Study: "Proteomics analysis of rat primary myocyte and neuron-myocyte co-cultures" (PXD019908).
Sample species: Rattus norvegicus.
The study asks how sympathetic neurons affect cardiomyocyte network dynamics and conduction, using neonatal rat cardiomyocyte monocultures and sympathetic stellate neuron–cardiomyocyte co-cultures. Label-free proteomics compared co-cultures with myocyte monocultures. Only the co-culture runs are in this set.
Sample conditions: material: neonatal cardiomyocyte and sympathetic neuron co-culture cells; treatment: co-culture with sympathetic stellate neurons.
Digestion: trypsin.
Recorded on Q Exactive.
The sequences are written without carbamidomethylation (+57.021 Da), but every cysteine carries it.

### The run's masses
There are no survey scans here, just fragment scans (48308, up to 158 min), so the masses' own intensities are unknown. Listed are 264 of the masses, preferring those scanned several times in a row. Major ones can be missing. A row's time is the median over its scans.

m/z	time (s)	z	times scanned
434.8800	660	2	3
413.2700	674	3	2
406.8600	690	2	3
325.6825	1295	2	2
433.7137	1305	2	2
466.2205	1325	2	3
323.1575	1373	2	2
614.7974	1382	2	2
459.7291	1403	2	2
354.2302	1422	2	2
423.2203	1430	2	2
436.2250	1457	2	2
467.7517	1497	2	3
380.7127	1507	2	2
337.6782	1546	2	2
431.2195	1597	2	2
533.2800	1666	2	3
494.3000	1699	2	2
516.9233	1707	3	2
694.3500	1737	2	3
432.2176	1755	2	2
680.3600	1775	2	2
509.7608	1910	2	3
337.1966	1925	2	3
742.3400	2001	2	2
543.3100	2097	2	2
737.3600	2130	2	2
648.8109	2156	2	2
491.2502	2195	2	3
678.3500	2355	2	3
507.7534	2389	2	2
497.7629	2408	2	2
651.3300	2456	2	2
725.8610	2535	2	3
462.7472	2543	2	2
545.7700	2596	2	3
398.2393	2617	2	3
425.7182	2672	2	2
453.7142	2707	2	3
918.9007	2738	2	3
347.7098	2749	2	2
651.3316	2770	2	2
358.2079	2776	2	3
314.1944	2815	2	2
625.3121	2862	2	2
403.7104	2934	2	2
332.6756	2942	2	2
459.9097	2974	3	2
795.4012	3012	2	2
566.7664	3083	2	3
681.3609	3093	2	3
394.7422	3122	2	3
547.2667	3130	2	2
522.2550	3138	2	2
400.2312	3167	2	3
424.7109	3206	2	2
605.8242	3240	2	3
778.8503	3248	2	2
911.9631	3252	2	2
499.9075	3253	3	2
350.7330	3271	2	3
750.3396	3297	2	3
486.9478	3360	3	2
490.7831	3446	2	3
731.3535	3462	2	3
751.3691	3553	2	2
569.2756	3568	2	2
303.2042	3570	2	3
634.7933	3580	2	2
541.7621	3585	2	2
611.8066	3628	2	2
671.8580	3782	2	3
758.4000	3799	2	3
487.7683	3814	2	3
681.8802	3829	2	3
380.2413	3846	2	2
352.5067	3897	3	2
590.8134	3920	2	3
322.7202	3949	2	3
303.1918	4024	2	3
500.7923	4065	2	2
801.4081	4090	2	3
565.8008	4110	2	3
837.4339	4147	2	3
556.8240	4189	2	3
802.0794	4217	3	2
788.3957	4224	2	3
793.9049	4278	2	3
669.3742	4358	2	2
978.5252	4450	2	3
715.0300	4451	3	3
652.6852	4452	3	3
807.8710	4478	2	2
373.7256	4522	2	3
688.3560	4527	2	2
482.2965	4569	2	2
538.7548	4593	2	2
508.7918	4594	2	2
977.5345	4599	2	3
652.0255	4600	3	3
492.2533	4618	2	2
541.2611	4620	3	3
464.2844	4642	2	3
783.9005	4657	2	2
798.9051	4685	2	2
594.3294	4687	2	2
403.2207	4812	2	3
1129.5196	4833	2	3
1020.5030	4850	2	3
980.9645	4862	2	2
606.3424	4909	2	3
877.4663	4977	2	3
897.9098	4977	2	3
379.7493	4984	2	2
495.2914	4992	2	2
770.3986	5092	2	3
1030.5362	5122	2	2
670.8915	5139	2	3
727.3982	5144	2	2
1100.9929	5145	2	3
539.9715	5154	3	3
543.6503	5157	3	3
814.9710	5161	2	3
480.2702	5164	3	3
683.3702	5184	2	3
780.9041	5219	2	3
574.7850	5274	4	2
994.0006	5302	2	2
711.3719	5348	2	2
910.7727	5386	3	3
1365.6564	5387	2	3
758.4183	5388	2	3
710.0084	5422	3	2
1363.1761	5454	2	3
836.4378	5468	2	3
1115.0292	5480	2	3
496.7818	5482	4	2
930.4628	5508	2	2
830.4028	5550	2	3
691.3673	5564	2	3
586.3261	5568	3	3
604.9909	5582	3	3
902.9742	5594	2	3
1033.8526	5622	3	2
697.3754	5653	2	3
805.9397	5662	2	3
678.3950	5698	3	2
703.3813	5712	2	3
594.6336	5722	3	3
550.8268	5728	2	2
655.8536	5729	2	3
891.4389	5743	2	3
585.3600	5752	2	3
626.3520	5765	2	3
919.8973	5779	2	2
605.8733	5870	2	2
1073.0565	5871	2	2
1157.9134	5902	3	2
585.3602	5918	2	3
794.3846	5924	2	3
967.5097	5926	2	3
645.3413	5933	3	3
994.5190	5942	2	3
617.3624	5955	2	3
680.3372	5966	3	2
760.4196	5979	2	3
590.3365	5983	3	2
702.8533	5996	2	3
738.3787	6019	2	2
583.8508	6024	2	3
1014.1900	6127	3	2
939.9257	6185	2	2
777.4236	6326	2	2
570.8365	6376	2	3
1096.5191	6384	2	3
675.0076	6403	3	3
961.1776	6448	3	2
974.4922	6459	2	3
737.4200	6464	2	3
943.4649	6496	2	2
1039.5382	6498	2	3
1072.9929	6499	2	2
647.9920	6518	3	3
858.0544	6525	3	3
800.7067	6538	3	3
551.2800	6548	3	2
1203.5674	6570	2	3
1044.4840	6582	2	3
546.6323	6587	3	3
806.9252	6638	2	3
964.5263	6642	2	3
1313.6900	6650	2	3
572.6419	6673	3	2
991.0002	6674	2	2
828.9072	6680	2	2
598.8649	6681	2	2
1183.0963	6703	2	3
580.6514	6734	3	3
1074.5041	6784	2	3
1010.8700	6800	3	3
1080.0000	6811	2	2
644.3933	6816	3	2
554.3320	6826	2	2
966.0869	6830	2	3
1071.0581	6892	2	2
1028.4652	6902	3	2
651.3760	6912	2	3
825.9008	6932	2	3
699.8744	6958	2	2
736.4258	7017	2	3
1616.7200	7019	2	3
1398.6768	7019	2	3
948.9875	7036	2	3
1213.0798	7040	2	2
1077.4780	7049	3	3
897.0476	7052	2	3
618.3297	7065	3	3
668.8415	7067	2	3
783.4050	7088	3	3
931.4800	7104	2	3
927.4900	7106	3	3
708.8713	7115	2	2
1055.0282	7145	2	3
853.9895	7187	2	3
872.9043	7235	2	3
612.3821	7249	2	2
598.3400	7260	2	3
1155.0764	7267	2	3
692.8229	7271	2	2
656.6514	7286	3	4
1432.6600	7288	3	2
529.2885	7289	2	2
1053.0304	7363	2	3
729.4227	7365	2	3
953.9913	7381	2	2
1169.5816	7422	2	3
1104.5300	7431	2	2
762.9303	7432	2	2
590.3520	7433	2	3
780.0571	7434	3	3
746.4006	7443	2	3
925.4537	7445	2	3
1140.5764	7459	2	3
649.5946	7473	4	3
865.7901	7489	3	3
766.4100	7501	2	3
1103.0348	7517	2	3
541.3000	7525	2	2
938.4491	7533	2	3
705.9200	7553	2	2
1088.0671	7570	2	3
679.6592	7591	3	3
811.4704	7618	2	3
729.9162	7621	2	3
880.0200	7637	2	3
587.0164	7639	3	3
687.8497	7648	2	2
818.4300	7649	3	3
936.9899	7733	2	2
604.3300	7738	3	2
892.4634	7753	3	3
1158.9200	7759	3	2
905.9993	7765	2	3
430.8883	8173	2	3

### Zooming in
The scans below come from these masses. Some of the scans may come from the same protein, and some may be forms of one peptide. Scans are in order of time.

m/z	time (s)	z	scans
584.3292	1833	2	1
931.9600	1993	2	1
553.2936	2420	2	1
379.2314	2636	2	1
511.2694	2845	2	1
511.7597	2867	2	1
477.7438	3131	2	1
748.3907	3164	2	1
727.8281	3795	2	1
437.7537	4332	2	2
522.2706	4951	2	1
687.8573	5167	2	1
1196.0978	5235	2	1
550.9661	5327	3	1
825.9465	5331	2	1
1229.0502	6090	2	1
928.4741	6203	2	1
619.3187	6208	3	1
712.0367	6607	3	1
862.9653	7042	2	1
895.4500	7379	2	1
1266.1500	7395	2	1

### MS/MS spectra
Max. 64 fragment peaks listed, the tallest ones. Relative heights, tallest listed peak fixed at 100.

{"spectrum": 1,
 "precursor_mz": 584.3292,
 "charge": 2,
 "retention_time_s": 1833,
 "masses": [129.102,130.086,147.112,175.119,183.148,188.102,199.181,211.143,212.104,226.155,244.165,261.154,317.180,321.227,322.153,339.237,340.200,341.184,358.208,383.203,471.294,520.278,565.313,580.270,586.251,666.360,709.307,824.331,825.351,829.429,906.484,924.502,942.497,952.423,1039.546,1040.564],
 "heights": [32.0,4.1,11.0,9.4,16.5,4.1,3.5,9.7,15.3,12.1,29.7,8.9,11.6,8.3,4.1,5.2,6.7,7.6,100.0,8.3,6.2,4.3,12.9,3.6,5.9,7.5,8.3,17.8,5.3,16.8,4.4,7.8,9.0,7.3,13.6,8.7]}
Top hit: KPIYTPSHPK
Confidence: confident
Peak assignments: 129.102 = y1-H2O; 130.086 = y1-NH3; 147.112 = y1; 226.155 = b2; 244.165 = y2; 321.227 = b3-H2O; 322.153 = int. PSH; 339.237 = b3; 520.278 = y9++; 565.313 = y5; 666.360 = y6; 829.429 = y7; 906.484 = b8-H2O; 924.502 = b8; 942.497 = y8; 1039.546 = y9

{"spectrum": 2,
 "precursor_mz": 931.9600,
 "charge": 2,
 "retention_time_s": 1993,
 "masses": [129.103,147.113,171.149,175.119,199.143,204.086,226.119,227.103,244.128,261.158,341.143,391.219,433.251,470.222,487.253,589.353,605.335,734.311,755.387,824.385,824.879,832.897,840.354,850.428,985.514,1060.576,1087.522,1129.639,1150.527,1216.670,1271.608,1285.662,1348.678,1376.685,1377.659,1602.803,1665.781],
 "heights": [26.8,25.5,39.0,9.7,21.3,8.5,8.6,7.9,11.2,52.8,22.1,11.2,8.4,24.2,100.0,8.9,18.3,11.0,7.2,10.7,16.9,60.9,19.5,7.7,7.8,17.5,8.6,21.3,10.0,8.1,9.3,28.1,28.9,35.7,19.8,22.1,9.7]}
Top hit: no reliable match

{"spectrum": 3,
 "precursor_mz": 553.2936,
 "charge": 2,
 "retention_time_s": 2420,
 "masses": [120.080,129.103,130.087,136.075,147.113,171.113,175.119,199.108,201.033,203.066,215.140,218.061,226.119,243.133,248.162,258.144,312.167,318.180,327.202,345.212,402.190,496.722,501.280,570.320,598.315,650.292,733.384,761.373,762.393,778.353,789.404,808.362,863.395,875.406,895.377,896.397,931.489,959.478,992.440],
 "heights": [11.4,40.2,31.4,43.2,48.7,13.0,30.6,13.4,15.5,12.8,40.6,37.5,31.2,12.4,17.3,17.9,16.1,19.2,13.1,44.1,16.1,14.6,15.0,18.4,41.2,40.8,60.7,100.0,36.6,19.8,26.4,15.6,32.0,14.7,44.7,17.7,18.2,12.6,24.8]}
Top hit: NMRPVYPTK
Confidence: confident
Peak assignments: 129.103 = y1-H2O; 130.087 = y1-NH3; 136.075 = imm Y; 147.113 = y1; 248.162 = y2; 327.202 = y3-H2O; 345.212 = y3; 402.190 = b3; 570.320 = a5; 598.315 = b5; 733.384 = a6; 761.373 = b6; 931.489 = a8; 959.478 = b8

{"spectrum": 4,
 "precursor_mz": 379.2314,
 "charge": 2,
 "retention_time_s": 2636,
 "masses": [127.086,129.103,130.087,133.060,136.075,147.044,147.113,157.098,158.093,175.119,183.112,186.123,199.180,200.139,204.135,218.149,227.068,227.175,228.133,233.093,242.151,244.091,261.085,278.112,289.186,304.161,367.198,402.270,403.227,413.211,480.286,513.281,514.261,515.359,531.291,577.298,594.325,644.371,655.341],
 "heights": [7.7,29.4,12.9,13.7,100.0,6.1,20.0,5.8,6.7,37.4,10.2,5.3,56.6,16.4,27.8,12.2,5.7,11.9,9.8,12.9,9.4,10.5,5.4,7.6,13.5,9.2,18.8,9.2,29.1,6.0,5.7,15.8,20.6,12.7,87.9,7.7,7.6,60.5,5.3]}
Top hit: LLGADIR
Confidence: unlikely
Alternative assignments: LLQAGGAK (unlikely)
Peak assignments, taking the likeliest candidate: 158.093 = y1-NH3; 175.119 = y1; 199.180 = a2; 227.175 = b2; 242.151 = int. LGA; 244.091 = int. GAD; 403.227 = y3; 513.281 = y5-H2O; 514.261 = y5-NH3; 531.291 = y5; 644.371 = y6

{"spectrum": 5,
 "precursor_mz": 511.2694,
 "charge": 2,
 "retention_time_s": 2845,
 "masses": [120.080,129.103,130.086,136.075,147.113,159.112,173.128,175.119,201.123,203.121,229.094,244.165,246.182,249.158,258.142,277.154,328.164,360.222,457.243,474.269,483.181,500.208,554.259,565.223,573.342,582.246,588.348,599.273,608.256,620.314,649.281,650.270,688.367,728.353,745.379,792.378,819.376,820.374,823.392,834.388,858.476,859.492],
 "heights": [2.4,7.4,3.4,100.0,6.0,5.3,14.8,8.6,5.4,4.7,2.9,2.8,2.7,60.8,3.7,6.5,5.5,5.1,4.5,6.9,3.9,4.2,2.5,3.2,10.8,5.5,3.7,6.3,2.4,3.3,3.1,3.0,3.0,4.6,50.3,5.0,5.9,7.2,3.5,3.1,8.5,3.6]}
Top hit: YLGDVNNVK
Confidence: confident
Peak assignments: 129.103 = y1-H2O; 130.086 = y1-NH3; 136.075 = imm Y; 147.113 = y1; 229.094 = int. NN; 246.182 = y2; 249.158 = a2; 277.154 = b2; 328.164 = int. VNN; 360.222 = y3; 457.243 = y4-NH3; 474.269 = y4; 573.342 = y5; 688.367 = y6; 728.353 = y7-NH3; 745.379 = y7; 858.476 = y8

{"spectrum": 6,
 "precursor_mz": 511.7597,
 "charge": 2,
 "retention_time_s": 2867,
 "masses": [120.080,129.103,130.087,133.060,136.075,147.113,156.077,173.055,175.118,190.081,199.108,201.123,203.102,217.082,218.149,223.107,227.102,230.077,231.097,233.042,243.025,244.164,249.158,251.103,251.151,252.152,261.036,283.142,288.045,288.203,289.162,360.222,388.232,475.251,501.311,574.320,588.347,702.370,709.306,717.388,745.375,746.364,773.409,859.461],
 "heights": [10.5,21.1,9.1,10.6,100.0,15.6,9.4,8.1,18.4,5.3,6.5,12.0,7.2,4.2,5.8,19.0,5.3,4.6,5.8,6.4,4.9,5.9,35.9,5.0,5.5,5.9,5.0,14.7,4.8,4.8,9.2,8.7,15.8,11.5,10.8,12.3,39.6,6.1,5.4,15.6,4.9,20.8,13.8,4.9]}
Against scan 5, the neutral mass is about 0.98 Da heavier. Recurring here: scan 5's y1 and y3. Moved by the same mass: scan 5's y4 to 475.251, y5 to 574.320, y7 to 746.364, y8 to 859.461.
Top hit: YLGDVN(+0.98)NVK
Confidence: probable
Alternative assignments: YLGDVNN(+0.98)VK (unlikely)
Peak assignments, taking the likeliest candidate: 129.103 = y1-H2O; 130.087 = y1-NH3; 136.075 = imm Y; 147.113 = y1; 249.158 = a2; 360.222 = y3; 475.251 = y4; 574.320 = y5; 746.364 = y7; 859.461 = y8

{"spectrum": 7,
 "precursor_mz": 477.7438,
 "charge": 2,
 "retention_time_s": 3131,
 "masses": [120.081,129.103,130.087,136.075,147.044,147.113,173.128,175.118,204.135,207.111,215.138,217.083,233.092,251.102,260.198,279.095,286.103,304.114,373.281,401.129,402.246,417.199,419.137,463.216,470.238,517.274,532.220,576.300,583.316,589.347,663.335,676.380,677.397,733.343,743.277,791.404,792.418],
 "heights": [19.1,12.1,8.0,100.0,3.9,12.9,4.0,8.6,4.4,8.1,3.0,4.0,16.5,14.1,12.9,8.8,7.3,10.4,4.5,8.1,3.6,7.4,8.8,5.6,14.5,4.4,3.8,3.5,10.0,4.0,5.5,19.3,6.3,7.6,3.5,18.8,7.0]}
Top hit: YDSSEILK
Confidence: confident
Peak assignments: 129.103 = y1-H2O; 130.087 = y1-NH3; 136.075 = imm Y; 147.113 = y1; 251.102 = a2; 260.198 = y2; 279.095 = b2; 286.103 = int. SSE-H2O; 304.114 = int. SSE; 373.281 = y3; 419.137 = int. DSSE; 589.347 = y5; 676.380 = y6; 791.404 = y7

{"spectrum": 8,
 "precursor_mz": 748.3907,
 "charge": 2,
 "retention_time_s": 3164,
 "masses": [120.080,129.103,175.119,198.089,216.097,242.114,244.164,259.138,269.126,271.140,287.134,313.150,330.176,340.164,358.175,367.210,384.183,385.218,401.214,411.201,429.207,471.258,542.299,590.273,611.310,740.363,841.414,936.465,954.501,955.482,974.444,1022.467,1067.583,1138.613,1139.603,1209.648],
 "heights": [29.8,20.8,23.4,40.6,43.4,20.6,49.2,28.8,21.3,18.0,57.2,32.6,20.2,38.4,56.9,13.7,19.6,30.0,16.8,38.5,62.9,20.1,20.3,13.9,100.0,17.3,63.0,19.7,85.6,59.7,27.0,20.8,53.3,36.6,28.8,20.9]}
Top hit: ASGAAAIITEPEHTK
Confidence: confident
Peak assignments: 129.103 = y1-H2O; 198.089 = b3-H2O; 216.097 = b3; 259.138 = a4; 269.126 = b4-H2O; 271.140 = int. GAAA; 287.134 = b4; 330.176 = a5; 340.164 = b5-H2O; 358.175 = b5; 367.210 = y3-H2O; 385.218 = y3; 401.214 = a6; 411.201 = b6-H2O; 429.207 = b6; 542.299 = b7; 611.310 = y5; 740.363 = y6; 841.414 = y7; 936.465 = y8-H2O; 954.501 = y8; 1067.583 = y9; 1138.613 = y10; 1209.648 = y11

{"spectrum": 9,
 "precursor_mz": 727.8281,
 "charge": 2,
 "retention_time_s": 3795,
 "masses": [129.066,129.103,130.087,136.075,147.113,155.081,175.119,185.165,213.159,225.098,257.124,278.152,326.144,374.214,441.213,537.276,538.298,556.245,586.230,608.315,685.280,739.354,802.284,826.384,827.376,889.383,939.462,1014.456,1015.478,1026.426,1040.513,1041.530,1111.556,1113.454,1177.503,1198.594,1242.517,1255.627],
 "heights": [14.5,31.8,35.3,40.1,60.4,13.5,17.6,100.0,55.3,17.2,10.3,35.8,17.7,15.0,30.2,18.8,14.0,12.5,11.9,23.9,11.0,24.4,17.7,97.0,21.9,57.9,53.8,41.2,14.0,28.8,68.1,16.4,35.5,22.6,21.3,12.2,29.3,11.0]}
Top hit: LVESHGFEDYMK
Confidence: probable
Peak assignments: 129.103 = y1-H2O; 130.087 = y1-NH3; 136.075 = imm Y; 147.113 = y1; 185.165 = a2; 213.159 = b2; 225.098 = int. SH; 278.152 = y2; 441.213 = y3; 556.245 = y4; 685.280 = y5; 889.383 = y7; 1014.456 = b9; 1026.426 = y8; 1113.454 = y9; 1177.503 = b10; 1242.517 = y10
Probably co-isolated: AGAGSATLSMAYAGAR, 2+, precursor 727.86. Ions: 129.066 = b2; 175.119 = y1; 257.124 = b4; 374.214 = y4; 537.276 = y5; 608.315 = y6; 739.354 = y7; 826.384 = y8; 939.462 = y9; 1040.513 = y10; 1111.556 = y11

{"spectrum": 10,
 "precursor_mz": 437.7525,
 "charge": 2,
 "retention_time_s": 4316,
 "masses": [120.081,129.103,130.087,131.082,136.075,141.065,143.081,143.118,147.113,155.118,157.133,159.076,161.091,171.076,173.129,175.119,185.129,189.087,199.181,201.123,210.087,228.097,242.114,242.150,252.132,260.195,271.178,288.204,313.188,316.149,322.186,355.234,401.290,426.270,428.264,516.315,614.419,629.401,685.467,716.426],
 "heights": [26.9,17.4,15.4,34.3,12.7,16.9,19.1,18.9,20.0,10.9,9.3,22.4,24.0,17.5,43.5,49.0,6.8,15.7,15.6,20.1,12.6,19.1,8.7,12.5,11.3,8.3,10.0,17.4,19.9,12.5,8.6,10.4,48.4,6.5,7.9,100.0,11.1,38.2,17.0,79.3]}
Top hit: GTSLDLLR
Confidence: confident
Peak assignments: 131.082 = a2; 141.065 = b2-H2O; 159.076 = b2; 161.091 = int. TS-CO; 171.076 = int. TS-H2O; 173.129 = int. SL-CO; 175.119 = y1; 189.087 = int. TS; 201.123 = int. SL; 228.097 = b3-H2O; 271.178 = y2-NH3; 288.204 = y2; 316.149 = int. SLD; 401.290 = y3; 516.315 = y4; 629.401 = y5; 716.426 = y6

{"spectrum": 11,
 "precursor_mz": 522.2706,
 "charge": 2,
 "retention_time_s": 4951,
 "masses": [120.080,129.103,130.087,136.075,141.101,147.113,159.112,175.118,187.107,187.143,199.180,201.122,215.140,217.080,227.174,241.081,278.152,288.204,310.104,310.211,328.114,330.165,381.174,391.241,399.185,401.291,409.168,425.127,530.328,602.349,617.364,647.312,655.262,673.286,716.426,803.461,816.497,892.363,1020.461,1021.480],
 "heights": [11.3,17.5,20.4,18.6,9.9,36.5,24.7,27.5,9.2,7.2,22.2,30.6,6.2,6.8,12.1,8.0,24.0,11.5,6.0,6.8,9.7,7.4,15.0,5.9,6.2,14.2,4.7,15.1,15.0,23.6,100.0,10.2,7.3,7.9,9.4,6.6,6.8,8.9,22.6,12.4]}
Top hit: (-17.03)-QESVSELLR
Confidence: confident
Peak assignments: 175.118 = y1; 241.081 = b2; 288.204 = y2; 310.104 = b3-H2O; 328.114 = b3; 330.165 = int. SEL; 401.291 = y3; 409.168 = b4-H2O; 530.328 = y4; 617.364 = y5; 716.426 = y6; 803.461 = y7

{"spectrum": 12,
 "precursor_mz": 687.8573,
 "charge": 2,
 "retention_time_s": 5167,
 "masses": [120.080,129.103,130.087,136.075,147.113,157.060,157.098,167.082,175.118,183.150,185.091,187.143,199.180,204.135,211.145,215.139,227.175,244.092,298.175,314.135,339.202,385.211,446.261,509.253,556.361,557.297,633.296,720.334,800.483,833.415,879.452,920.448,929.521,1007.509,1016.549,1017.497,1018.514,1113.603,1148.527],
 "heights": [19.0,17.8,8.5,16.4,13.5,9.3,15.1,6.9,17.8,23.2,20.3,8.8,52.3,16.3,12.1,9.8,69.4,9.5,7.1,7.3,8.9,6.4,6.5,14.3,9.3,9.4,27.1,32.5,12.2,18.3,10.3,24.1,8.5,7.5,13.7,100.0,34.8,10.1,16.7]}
Top hit: ILMPSLSPTMER
Confidence: confident
Peak assignments: 157.098 = int. PS-CO; 167.082 = int. PS-H2O; 175.118 = y1; 185.091 = int. PS; 199.180 = a2; 227.175 = b2; 298.175 = int. PSL; 509.253 = y9++; 633.296 = y5; 720.334 = y6; 833.415 = y7; 920.448 = y8; 1017.497 = y9

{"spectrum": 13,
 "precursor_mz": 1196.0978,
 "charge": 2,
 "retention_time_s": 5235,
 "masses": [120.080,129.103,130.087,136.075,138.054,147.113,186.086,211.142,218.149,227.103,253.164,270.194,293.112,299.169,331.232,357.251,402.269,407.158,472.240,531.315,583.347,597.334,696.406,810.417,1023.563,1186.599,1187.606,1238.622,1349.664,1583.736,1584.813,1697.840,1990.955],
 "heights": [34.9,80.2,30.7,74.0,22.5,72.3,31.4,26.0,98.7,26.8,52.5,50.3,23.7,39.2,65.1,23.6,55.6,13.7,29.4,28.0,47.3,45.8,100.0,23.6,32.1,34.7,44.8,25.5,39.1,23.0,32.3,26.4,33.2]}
Top hit: LRPTEVPETYYSFNYEALAK
Confidence: confident
Peak assignments: 120.080 = imm F; 129.103 = y1-H2O; 130.087 = y1-NH3; 136.075 = imm Y; 147.113 = y1; 218.149 = y2; 227.103 = int. PE; 253.164 = b2-NH3; 270.194 = b2; 293.112 = int. YE; 331.232 = y3; 402.269 = y4; 407.158 = int. NYE; 531.315 = y5; 597.334 = b5; 696.406 = b6; 1023.563 = b9; 1186.599 = b10; 1187.606 = prec-NH3++; 1349.664 = b11; 1697.840 = b14

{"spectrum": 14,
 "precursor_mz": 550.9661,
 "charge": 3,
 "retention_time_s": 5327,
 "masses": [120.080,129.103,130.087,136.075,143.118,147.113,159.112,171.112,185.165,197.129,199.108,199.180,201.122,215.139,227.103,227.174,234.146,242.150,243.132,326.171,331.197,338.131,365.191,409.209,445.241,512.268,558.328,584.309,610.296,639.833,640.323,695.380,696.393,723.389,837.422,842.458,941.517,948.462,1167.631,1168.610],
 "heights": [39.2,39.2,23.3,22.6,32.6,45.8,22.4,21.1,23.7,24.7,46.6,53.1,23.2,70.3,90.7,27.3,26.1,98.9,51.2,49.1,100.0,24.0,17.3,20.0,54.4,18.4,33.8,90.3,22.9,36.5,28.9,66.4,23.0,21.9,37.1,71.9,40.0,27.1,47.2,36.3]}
Top hit: AGLLEPEVFHLNPSK
Confidence: confident
Peak assignments: 120.080 = imm F; 129.103 = y1-H2O; 130.087 = y1-NH3; 143.118 = int. GL-CO; 147.113 = y1; 171.112 = int. GL; 199.108 = int. EP-CO; 199.180 = int. LL-CO; 215.139 = int. LE-CO; 227.103 = int. EP; 227.174 = int. LL; 234.146 = y2; 242.150 = b3; 243.132 = int. LE; 326.171 = int. PEV; 331.197 = y3; 445.241 = y4; 558.328 = y5; 584.309 = y10++; 610.296 = int. PEVFH; 639.833 = y11-H2O++; 640.323 = y11-NH3++; 695.380 = y6; 723.389 = int. PEVFHL; 842.458 = y7; 941.517 = y8; 1167.631 = y10

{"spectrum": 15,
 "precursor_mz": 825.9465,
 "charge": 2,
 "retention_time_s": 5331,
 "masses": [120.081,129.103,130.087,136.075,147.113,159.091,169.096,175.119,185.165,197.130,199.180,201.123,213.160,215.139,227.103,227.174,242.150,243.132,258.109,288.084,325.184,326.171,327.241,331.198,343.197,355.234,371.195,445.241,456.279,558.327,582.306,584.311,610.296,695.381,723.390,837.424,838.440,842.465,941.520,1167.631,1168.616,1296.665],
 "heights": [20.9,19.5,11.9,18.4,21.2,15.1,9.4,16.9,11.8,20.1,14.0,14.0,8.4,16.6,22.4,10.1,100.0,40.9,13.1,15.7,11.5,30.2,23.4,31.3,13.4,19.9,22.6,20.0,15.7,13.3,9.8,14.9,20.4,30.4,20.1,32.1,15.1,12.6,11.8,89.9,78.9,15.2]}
Same neutral mass as scan 14, in a different charge state and at about the same time. Shared peaks include scan 14's y1, y3, y4, y5, y6, y8, y10 and y10++.
Top hit: AGLLEPEVFHLNPSK
Confidence: confident
Peak assignments: 120.081 = imm F; 129.103 = y1-H2O; 130.087 = y1-NH3; 147.113 = y1; 199.180 = int. LL-CO; 215.139 = int. LE-CO; 227.103 = int. EP; 227.174 = int. LL; 242.150 = b3; 243.132 = int. LE; 326.171 = int. PEV; 327.241 = a4; 331.198 = y3; 355.234 = b4; 445.241 = y4; 558.327 = y5; 584.311 = y10++; 610.296 = int. PEVFH; 695.381 = y6; 941.520 = y8; 1167.631 = y10; 1296.665 = y11

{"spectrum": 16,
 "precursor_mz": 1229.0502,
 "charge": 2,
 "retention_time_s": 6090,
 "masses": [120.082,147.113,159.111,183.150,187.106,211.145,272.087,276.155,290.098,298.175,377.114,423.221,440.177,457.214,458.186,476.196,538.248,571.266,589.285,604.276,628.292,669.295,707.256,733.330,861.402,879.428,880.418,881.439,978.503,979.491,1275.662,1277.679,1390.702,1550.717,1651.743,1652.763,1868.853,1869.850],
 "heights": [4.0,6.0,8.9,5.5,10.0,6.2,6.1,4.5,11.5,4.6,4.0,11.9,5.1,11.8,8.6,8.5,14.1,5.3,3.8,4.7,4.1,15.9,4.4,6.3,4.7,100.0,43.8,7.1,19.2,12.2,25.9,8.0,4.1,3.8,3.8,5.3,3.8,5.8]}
Top hit: SVSSDLGCTCDPSIVPIMDFEK
Confidence: confident
Peak assignments: 120.082 = imm F; 147.113 = y1; 159.111 = a2; 183.150 = int. PI-CO; 187.106 = b2; 211.145 = int. PI; 272.087 = int. SSD-H2O; 276.155 = y2; 290.098 = int. SSD; 298.175 = int. PSI; 377.114 = int. TCD; 423.221 = y3; 457.214 = int. PIMD; 458.186 = b5-H2O; 476.196 = b5; 538.248 = y4; 571.266 = b6-H2O; 589.285 = b6; 604.276 = int. PIMDF; 628.292 = b7-H2O; 669.295 = y5; 861.402 = y7-H2O; 879.428 = y7; 978.503 = y8; 1275.662 = y11; 1390.702 = y12; 1550.717 = y13; 1651.743 = y14; 1868.853 = y16; 1869.850 = y16 iso1

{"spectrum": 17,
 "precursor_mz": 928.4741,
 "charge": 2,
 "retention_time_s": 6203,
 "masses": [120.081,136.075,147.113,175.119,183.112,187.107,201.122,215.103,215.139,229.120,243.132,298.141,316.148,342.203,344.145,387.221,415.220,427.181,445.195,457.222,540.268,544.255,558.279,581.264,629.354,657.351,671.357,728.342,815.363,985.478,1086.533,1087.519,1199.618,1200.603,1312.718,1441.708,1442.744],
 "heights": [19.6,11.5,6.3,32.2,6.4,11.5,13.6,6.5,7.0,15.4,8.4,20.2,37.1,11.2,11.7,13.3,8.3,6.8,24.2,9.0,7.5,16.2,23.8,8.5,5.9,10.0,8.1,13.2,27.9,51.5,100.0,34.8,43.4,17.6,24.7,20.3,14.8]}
Top hit: VTDVELITGLSFYQDR
Confidence: confident
Peak assignments: 120.081 = imm F; 136.075 = imm Y; 175.119 = y1; 183.112 = b2-H2O; 187.107 = int. DV-CO; 201.122 = b2; 215.103 = int. DV; 215.139 = int. IT; 229.120 = int. VE; 243.132 = int. EL; 298.141 = b3-H2O; 316.148 = b3; 342.203 = int. VEL; 344.145 = int. DVE; 387.221 = a4; 415.220 = b4; 445.195 = int. TDVE; 544.255 = b5; 581.264 = y4; 629.354 = a6; 657.351 = b6; 728.342 = y5; 815.363 = y6; 985.478 = y8; 1086.533 = y9; 1199.618 = y10; 1441.708 = y12

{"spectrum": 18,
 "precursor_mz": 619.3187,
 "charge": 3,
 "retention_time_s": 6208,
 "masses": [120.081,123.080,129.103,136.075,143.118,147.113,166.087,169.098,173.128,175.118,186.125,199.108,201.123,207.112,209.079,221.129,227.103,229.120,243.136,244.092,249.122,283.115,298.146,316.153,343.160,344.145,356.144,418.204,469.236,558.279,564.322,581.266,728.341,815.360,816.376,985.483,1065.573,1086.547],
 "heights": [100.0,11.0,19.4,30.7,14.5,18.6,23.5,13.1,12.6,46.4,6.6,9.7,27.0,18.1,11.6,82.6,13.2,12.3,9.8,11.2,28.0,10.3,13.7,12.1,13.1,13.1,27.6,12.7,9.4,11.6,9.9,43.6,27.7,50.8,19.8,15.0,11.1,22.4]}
The same neutral mass as scan 17, in a different charge state and at about the same time. Recurring here: scan 17's b2, b3, y1, y4, y5, y6 and y8.
Top hit: VTDVELITGLSFYQDR
Confidence: confident
Peak assignments: 120.081 = imm F; 136.075 = imm Y; 173.128 = a2; 175.118 = y1; 201.123 = b2; 229.120 = int. VE; 244.092 = int. QD; 316.153 = b3; 344.145 = int. DVE; 418.204 = y3; 581.266 = y4; 728.341 = y5; 815.360 = y6; 985.483 = y8

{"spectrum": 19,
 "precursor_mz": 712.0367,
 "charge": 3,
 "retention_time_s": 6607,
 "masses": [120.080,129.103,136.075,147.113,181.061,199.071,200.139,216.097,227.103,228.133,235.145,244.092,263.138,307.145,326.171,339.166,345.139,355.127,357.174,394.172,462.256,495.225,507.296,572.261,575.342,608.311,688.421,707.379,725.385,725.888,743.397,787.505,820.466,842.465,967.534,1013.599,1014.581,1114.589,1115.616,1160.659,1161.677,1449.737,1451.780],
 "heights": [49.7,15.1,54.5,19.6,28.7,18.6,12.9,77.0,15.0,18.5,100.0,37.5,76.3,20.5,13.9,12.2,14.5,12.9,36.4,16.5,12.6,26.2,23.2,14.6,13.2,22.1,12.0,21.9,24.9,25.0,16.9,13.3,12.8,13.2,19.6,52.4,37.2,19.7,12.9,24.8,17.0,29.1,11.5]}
Top hit: SQENLIPTHFFIVLTSCK
Confidence: confident
Peak assignments: 120.080 = imm F; 129.103 = y1-H2O; 147.113 = y1; 199.071 = b2-NH3; 216.097 = b2; 307.145 = y2; 345.139 = b3; 394.172 = y3; 495.225 = y4; 507.296 = int. FFIV; 572.261 = b5; 608.311 = y5; 707.379 = y6; 725.385 = y12++; 725.888 = y12++ iso1; 820.466 = y7; 967.534 = y8; 1114.589 = y9; 1449.737 = y12
Probably co-isolated: YVFPEVLLSEVK, 2+, precursor 711.90. Ions: 263.138 = b2; 462.256 = y4; 575.342 = y5; 688.421 = y6; 1160.659 = y10

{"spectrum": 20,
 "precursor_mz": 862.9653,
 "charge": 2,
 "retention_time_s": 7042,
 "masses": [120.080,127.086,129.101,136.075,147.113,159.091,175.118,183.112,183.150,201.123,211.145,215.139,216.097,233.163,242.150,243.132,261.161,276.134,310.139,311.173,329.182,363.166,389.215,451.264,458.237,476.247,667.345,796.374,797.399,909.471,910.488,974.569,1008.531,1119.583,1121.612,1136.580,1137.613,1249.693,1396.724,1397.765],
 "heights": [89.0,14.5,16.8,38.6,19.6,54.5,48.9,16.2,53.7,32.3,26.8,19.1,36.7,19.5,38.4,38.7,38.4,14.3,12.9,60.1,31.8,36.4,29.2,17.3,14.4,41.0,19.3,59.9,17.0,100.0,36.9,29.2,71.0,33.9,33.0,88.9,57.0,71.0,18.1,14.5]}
Top hit: ISQFLQVLETDLYR
Confidence: confident
Peak assignments: 120.080 = imm F; 136.075 = imm Y; 175.118 = y1; 183.112 = b2-H2O; 201.123 = b2; 215.139 = int. LE-CO; 216.097 = int. SQ; 233.163 = int. FL-CO; 242.150 = int. LQ; 243.132 = int. LE; 261.161 = int. FL; 276.134 = int. QF; 311.173 = b3-H2O; 329.182 = b3; 363.166 = int. SQF; 389.215 = int. QFL; 451.264 = y3; 458.237 = b4-H2O; 476.247 = b4; 667.345 = y5; 796.374 = y6; 909.471 = y7; 1008.531 = y8; 1119.583 = y9-NH3; 1136.580 = y9; 1249.693 = y10; 1396.724 = y11

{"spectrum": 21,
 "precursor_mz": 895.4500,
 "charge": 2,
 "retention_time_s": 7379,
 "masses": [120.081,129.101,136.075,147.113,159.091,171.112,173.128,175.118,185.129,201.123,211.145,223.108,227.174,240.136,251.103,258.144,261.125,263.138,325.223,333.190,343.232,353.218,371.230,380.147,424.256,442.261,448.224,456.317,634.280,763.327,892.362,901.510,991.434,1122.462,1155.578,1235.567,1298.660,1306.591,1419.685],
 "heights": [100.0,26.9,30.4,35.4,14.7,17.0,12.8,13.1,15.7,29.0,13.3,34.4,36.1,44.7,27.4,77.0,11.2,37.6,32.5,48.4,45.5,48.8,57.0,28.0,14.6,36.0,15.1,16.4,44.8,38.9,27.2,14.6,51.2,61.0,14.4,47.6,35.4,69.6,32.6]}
Top hit: LGSLIALMVEEGEDWK
Confidence: confident
Peak assignments: 129.101 = y1-H2O; 147.113 = y1; 159.091 = imm W; 171.112 = b2; 173.128 = int. SL-CO; 185.129 = int. IA; 201.123 = int. SL; 227.174 = int. LI; 240.136 = b3-H2O; 258.144 = b3; 333.190 = y2; 343.232 = a4; 353.218 = b4-H2O; 371.230 = b4; 448.224 = y3; 634.280 = y5; 763.327 = y6; 892.362 = y7; 991.434 = y8; 1122.462 = y9; 1235.567 = y10; 1306.591 = y11; 1419.685 = y12

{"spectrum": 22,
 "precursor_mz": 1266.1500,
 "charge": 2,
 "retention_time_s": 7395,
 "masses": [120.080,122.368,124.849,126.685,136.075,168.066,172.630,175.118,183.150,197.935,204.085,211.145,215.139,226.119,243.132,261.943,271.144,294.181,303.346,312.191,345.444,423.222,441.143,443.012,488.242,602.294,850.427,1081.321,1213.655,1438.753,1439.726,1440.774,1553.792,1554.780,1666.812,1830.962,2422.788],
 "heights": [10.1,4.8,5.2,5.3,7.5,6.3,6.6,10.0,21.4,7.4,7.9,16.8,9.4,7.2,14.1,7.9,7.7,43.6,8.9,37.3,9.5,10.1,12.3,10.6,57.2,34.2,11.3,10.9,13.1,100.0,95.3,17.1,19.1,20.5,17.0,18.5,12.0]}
Top hit: IEPLTFYLDPQWQLALNPSER as its M+1 isotope
Confidence: probable
Peak assignments: 120.080 = imm F; 136.075 = imm Y; 175.118 = y1; 183.150 = int. PL-CO; 211.145 = int. PL; 215.139 = a2; 226.119 = int. PQ; 243.132 = b2; 312.191 = a3; 488.242 = y4; 602.294 = y5; 1213.655 = y10; 1438.753 = y12; 1553.792 = y13

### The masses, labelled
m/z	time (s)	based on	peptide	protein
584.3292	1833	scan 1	KPIYTPSHPK	Enpp1
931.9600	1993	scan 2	unassigned	-
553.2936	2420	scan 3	NMRPVYPTK	Enpp1
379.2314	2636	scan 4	LLGADIR (only a guess)	Eprs1 (or a close relative), if the peptide is right
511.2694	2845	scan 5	YLGDVNNVK	Enpp1
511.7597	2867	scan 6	YLGDVN(+0.98)NVK (site uncertain)	Enpp1
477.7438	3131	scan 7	YDSSEILK	Enpp1
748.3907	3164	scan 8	ASGAAAIITEPEHTK	Rcc2
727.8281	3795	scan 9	LVESHGFEDYMK	Fabp5
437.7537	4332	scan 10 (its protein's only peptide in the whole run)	GTSLDLLR	Mrpl15 (rests on one peptide)
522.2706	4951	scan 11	(-17.03)-QESVSELLR	Enpp1
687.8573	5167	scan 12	ILMPSLSPTMER	Pdhx
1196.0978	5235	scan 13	LRPTEVPETYYSFNYEALAK	Enpp1
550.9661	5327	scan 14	AGLLEPEVFHLNPSK	Cpt2
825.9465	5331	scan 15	AGLLEPEVFHLNPSK	Cpt2
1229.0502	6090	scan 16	SVSSDLGCTCDPSIVPIMDFEK	Enpp1
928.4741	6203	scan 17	VTDVELITGLSFYQDR	Enpp1
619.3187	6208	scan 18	VTDVELITGLSFYQDR	Enpp1
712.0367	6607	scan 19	SQENLIPTHFFIVLTSCK	Enpp1
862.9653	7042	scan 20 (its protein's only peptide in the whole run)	ISQFLQVLETDLYR	Cog8 (rests on one peptide)
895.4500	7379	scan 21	LGSLIALMVEEGEDWK	Pdhx
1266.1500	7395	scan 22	IEPLTFYLDPQWQLALNPSER as its M+1 isotope	Enpp1

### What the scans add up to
- Scans 1, 3, 5, 6, 7, 11, 13, 16, 17, 18, 19 and 22: 10 peptides of Ectonucleotide pyrophosphatase/phosphodiesterase family member 1 (Enpp1, Q924C3). These scans cover residues 229-237, 422-430, 439-458, 489-509, 579-588, 600-621, 788-795, 803-820 and 870-894 of its 906 residues.
- Scans 12 and 21: 2 peptides of Dihydrolipoamide acetyltransferase component of pyruvate dehydrogenase complex (Pdhx, A0ABK0LDD1). These scans cover residues 91-102 and 156-171 of its 535 residues.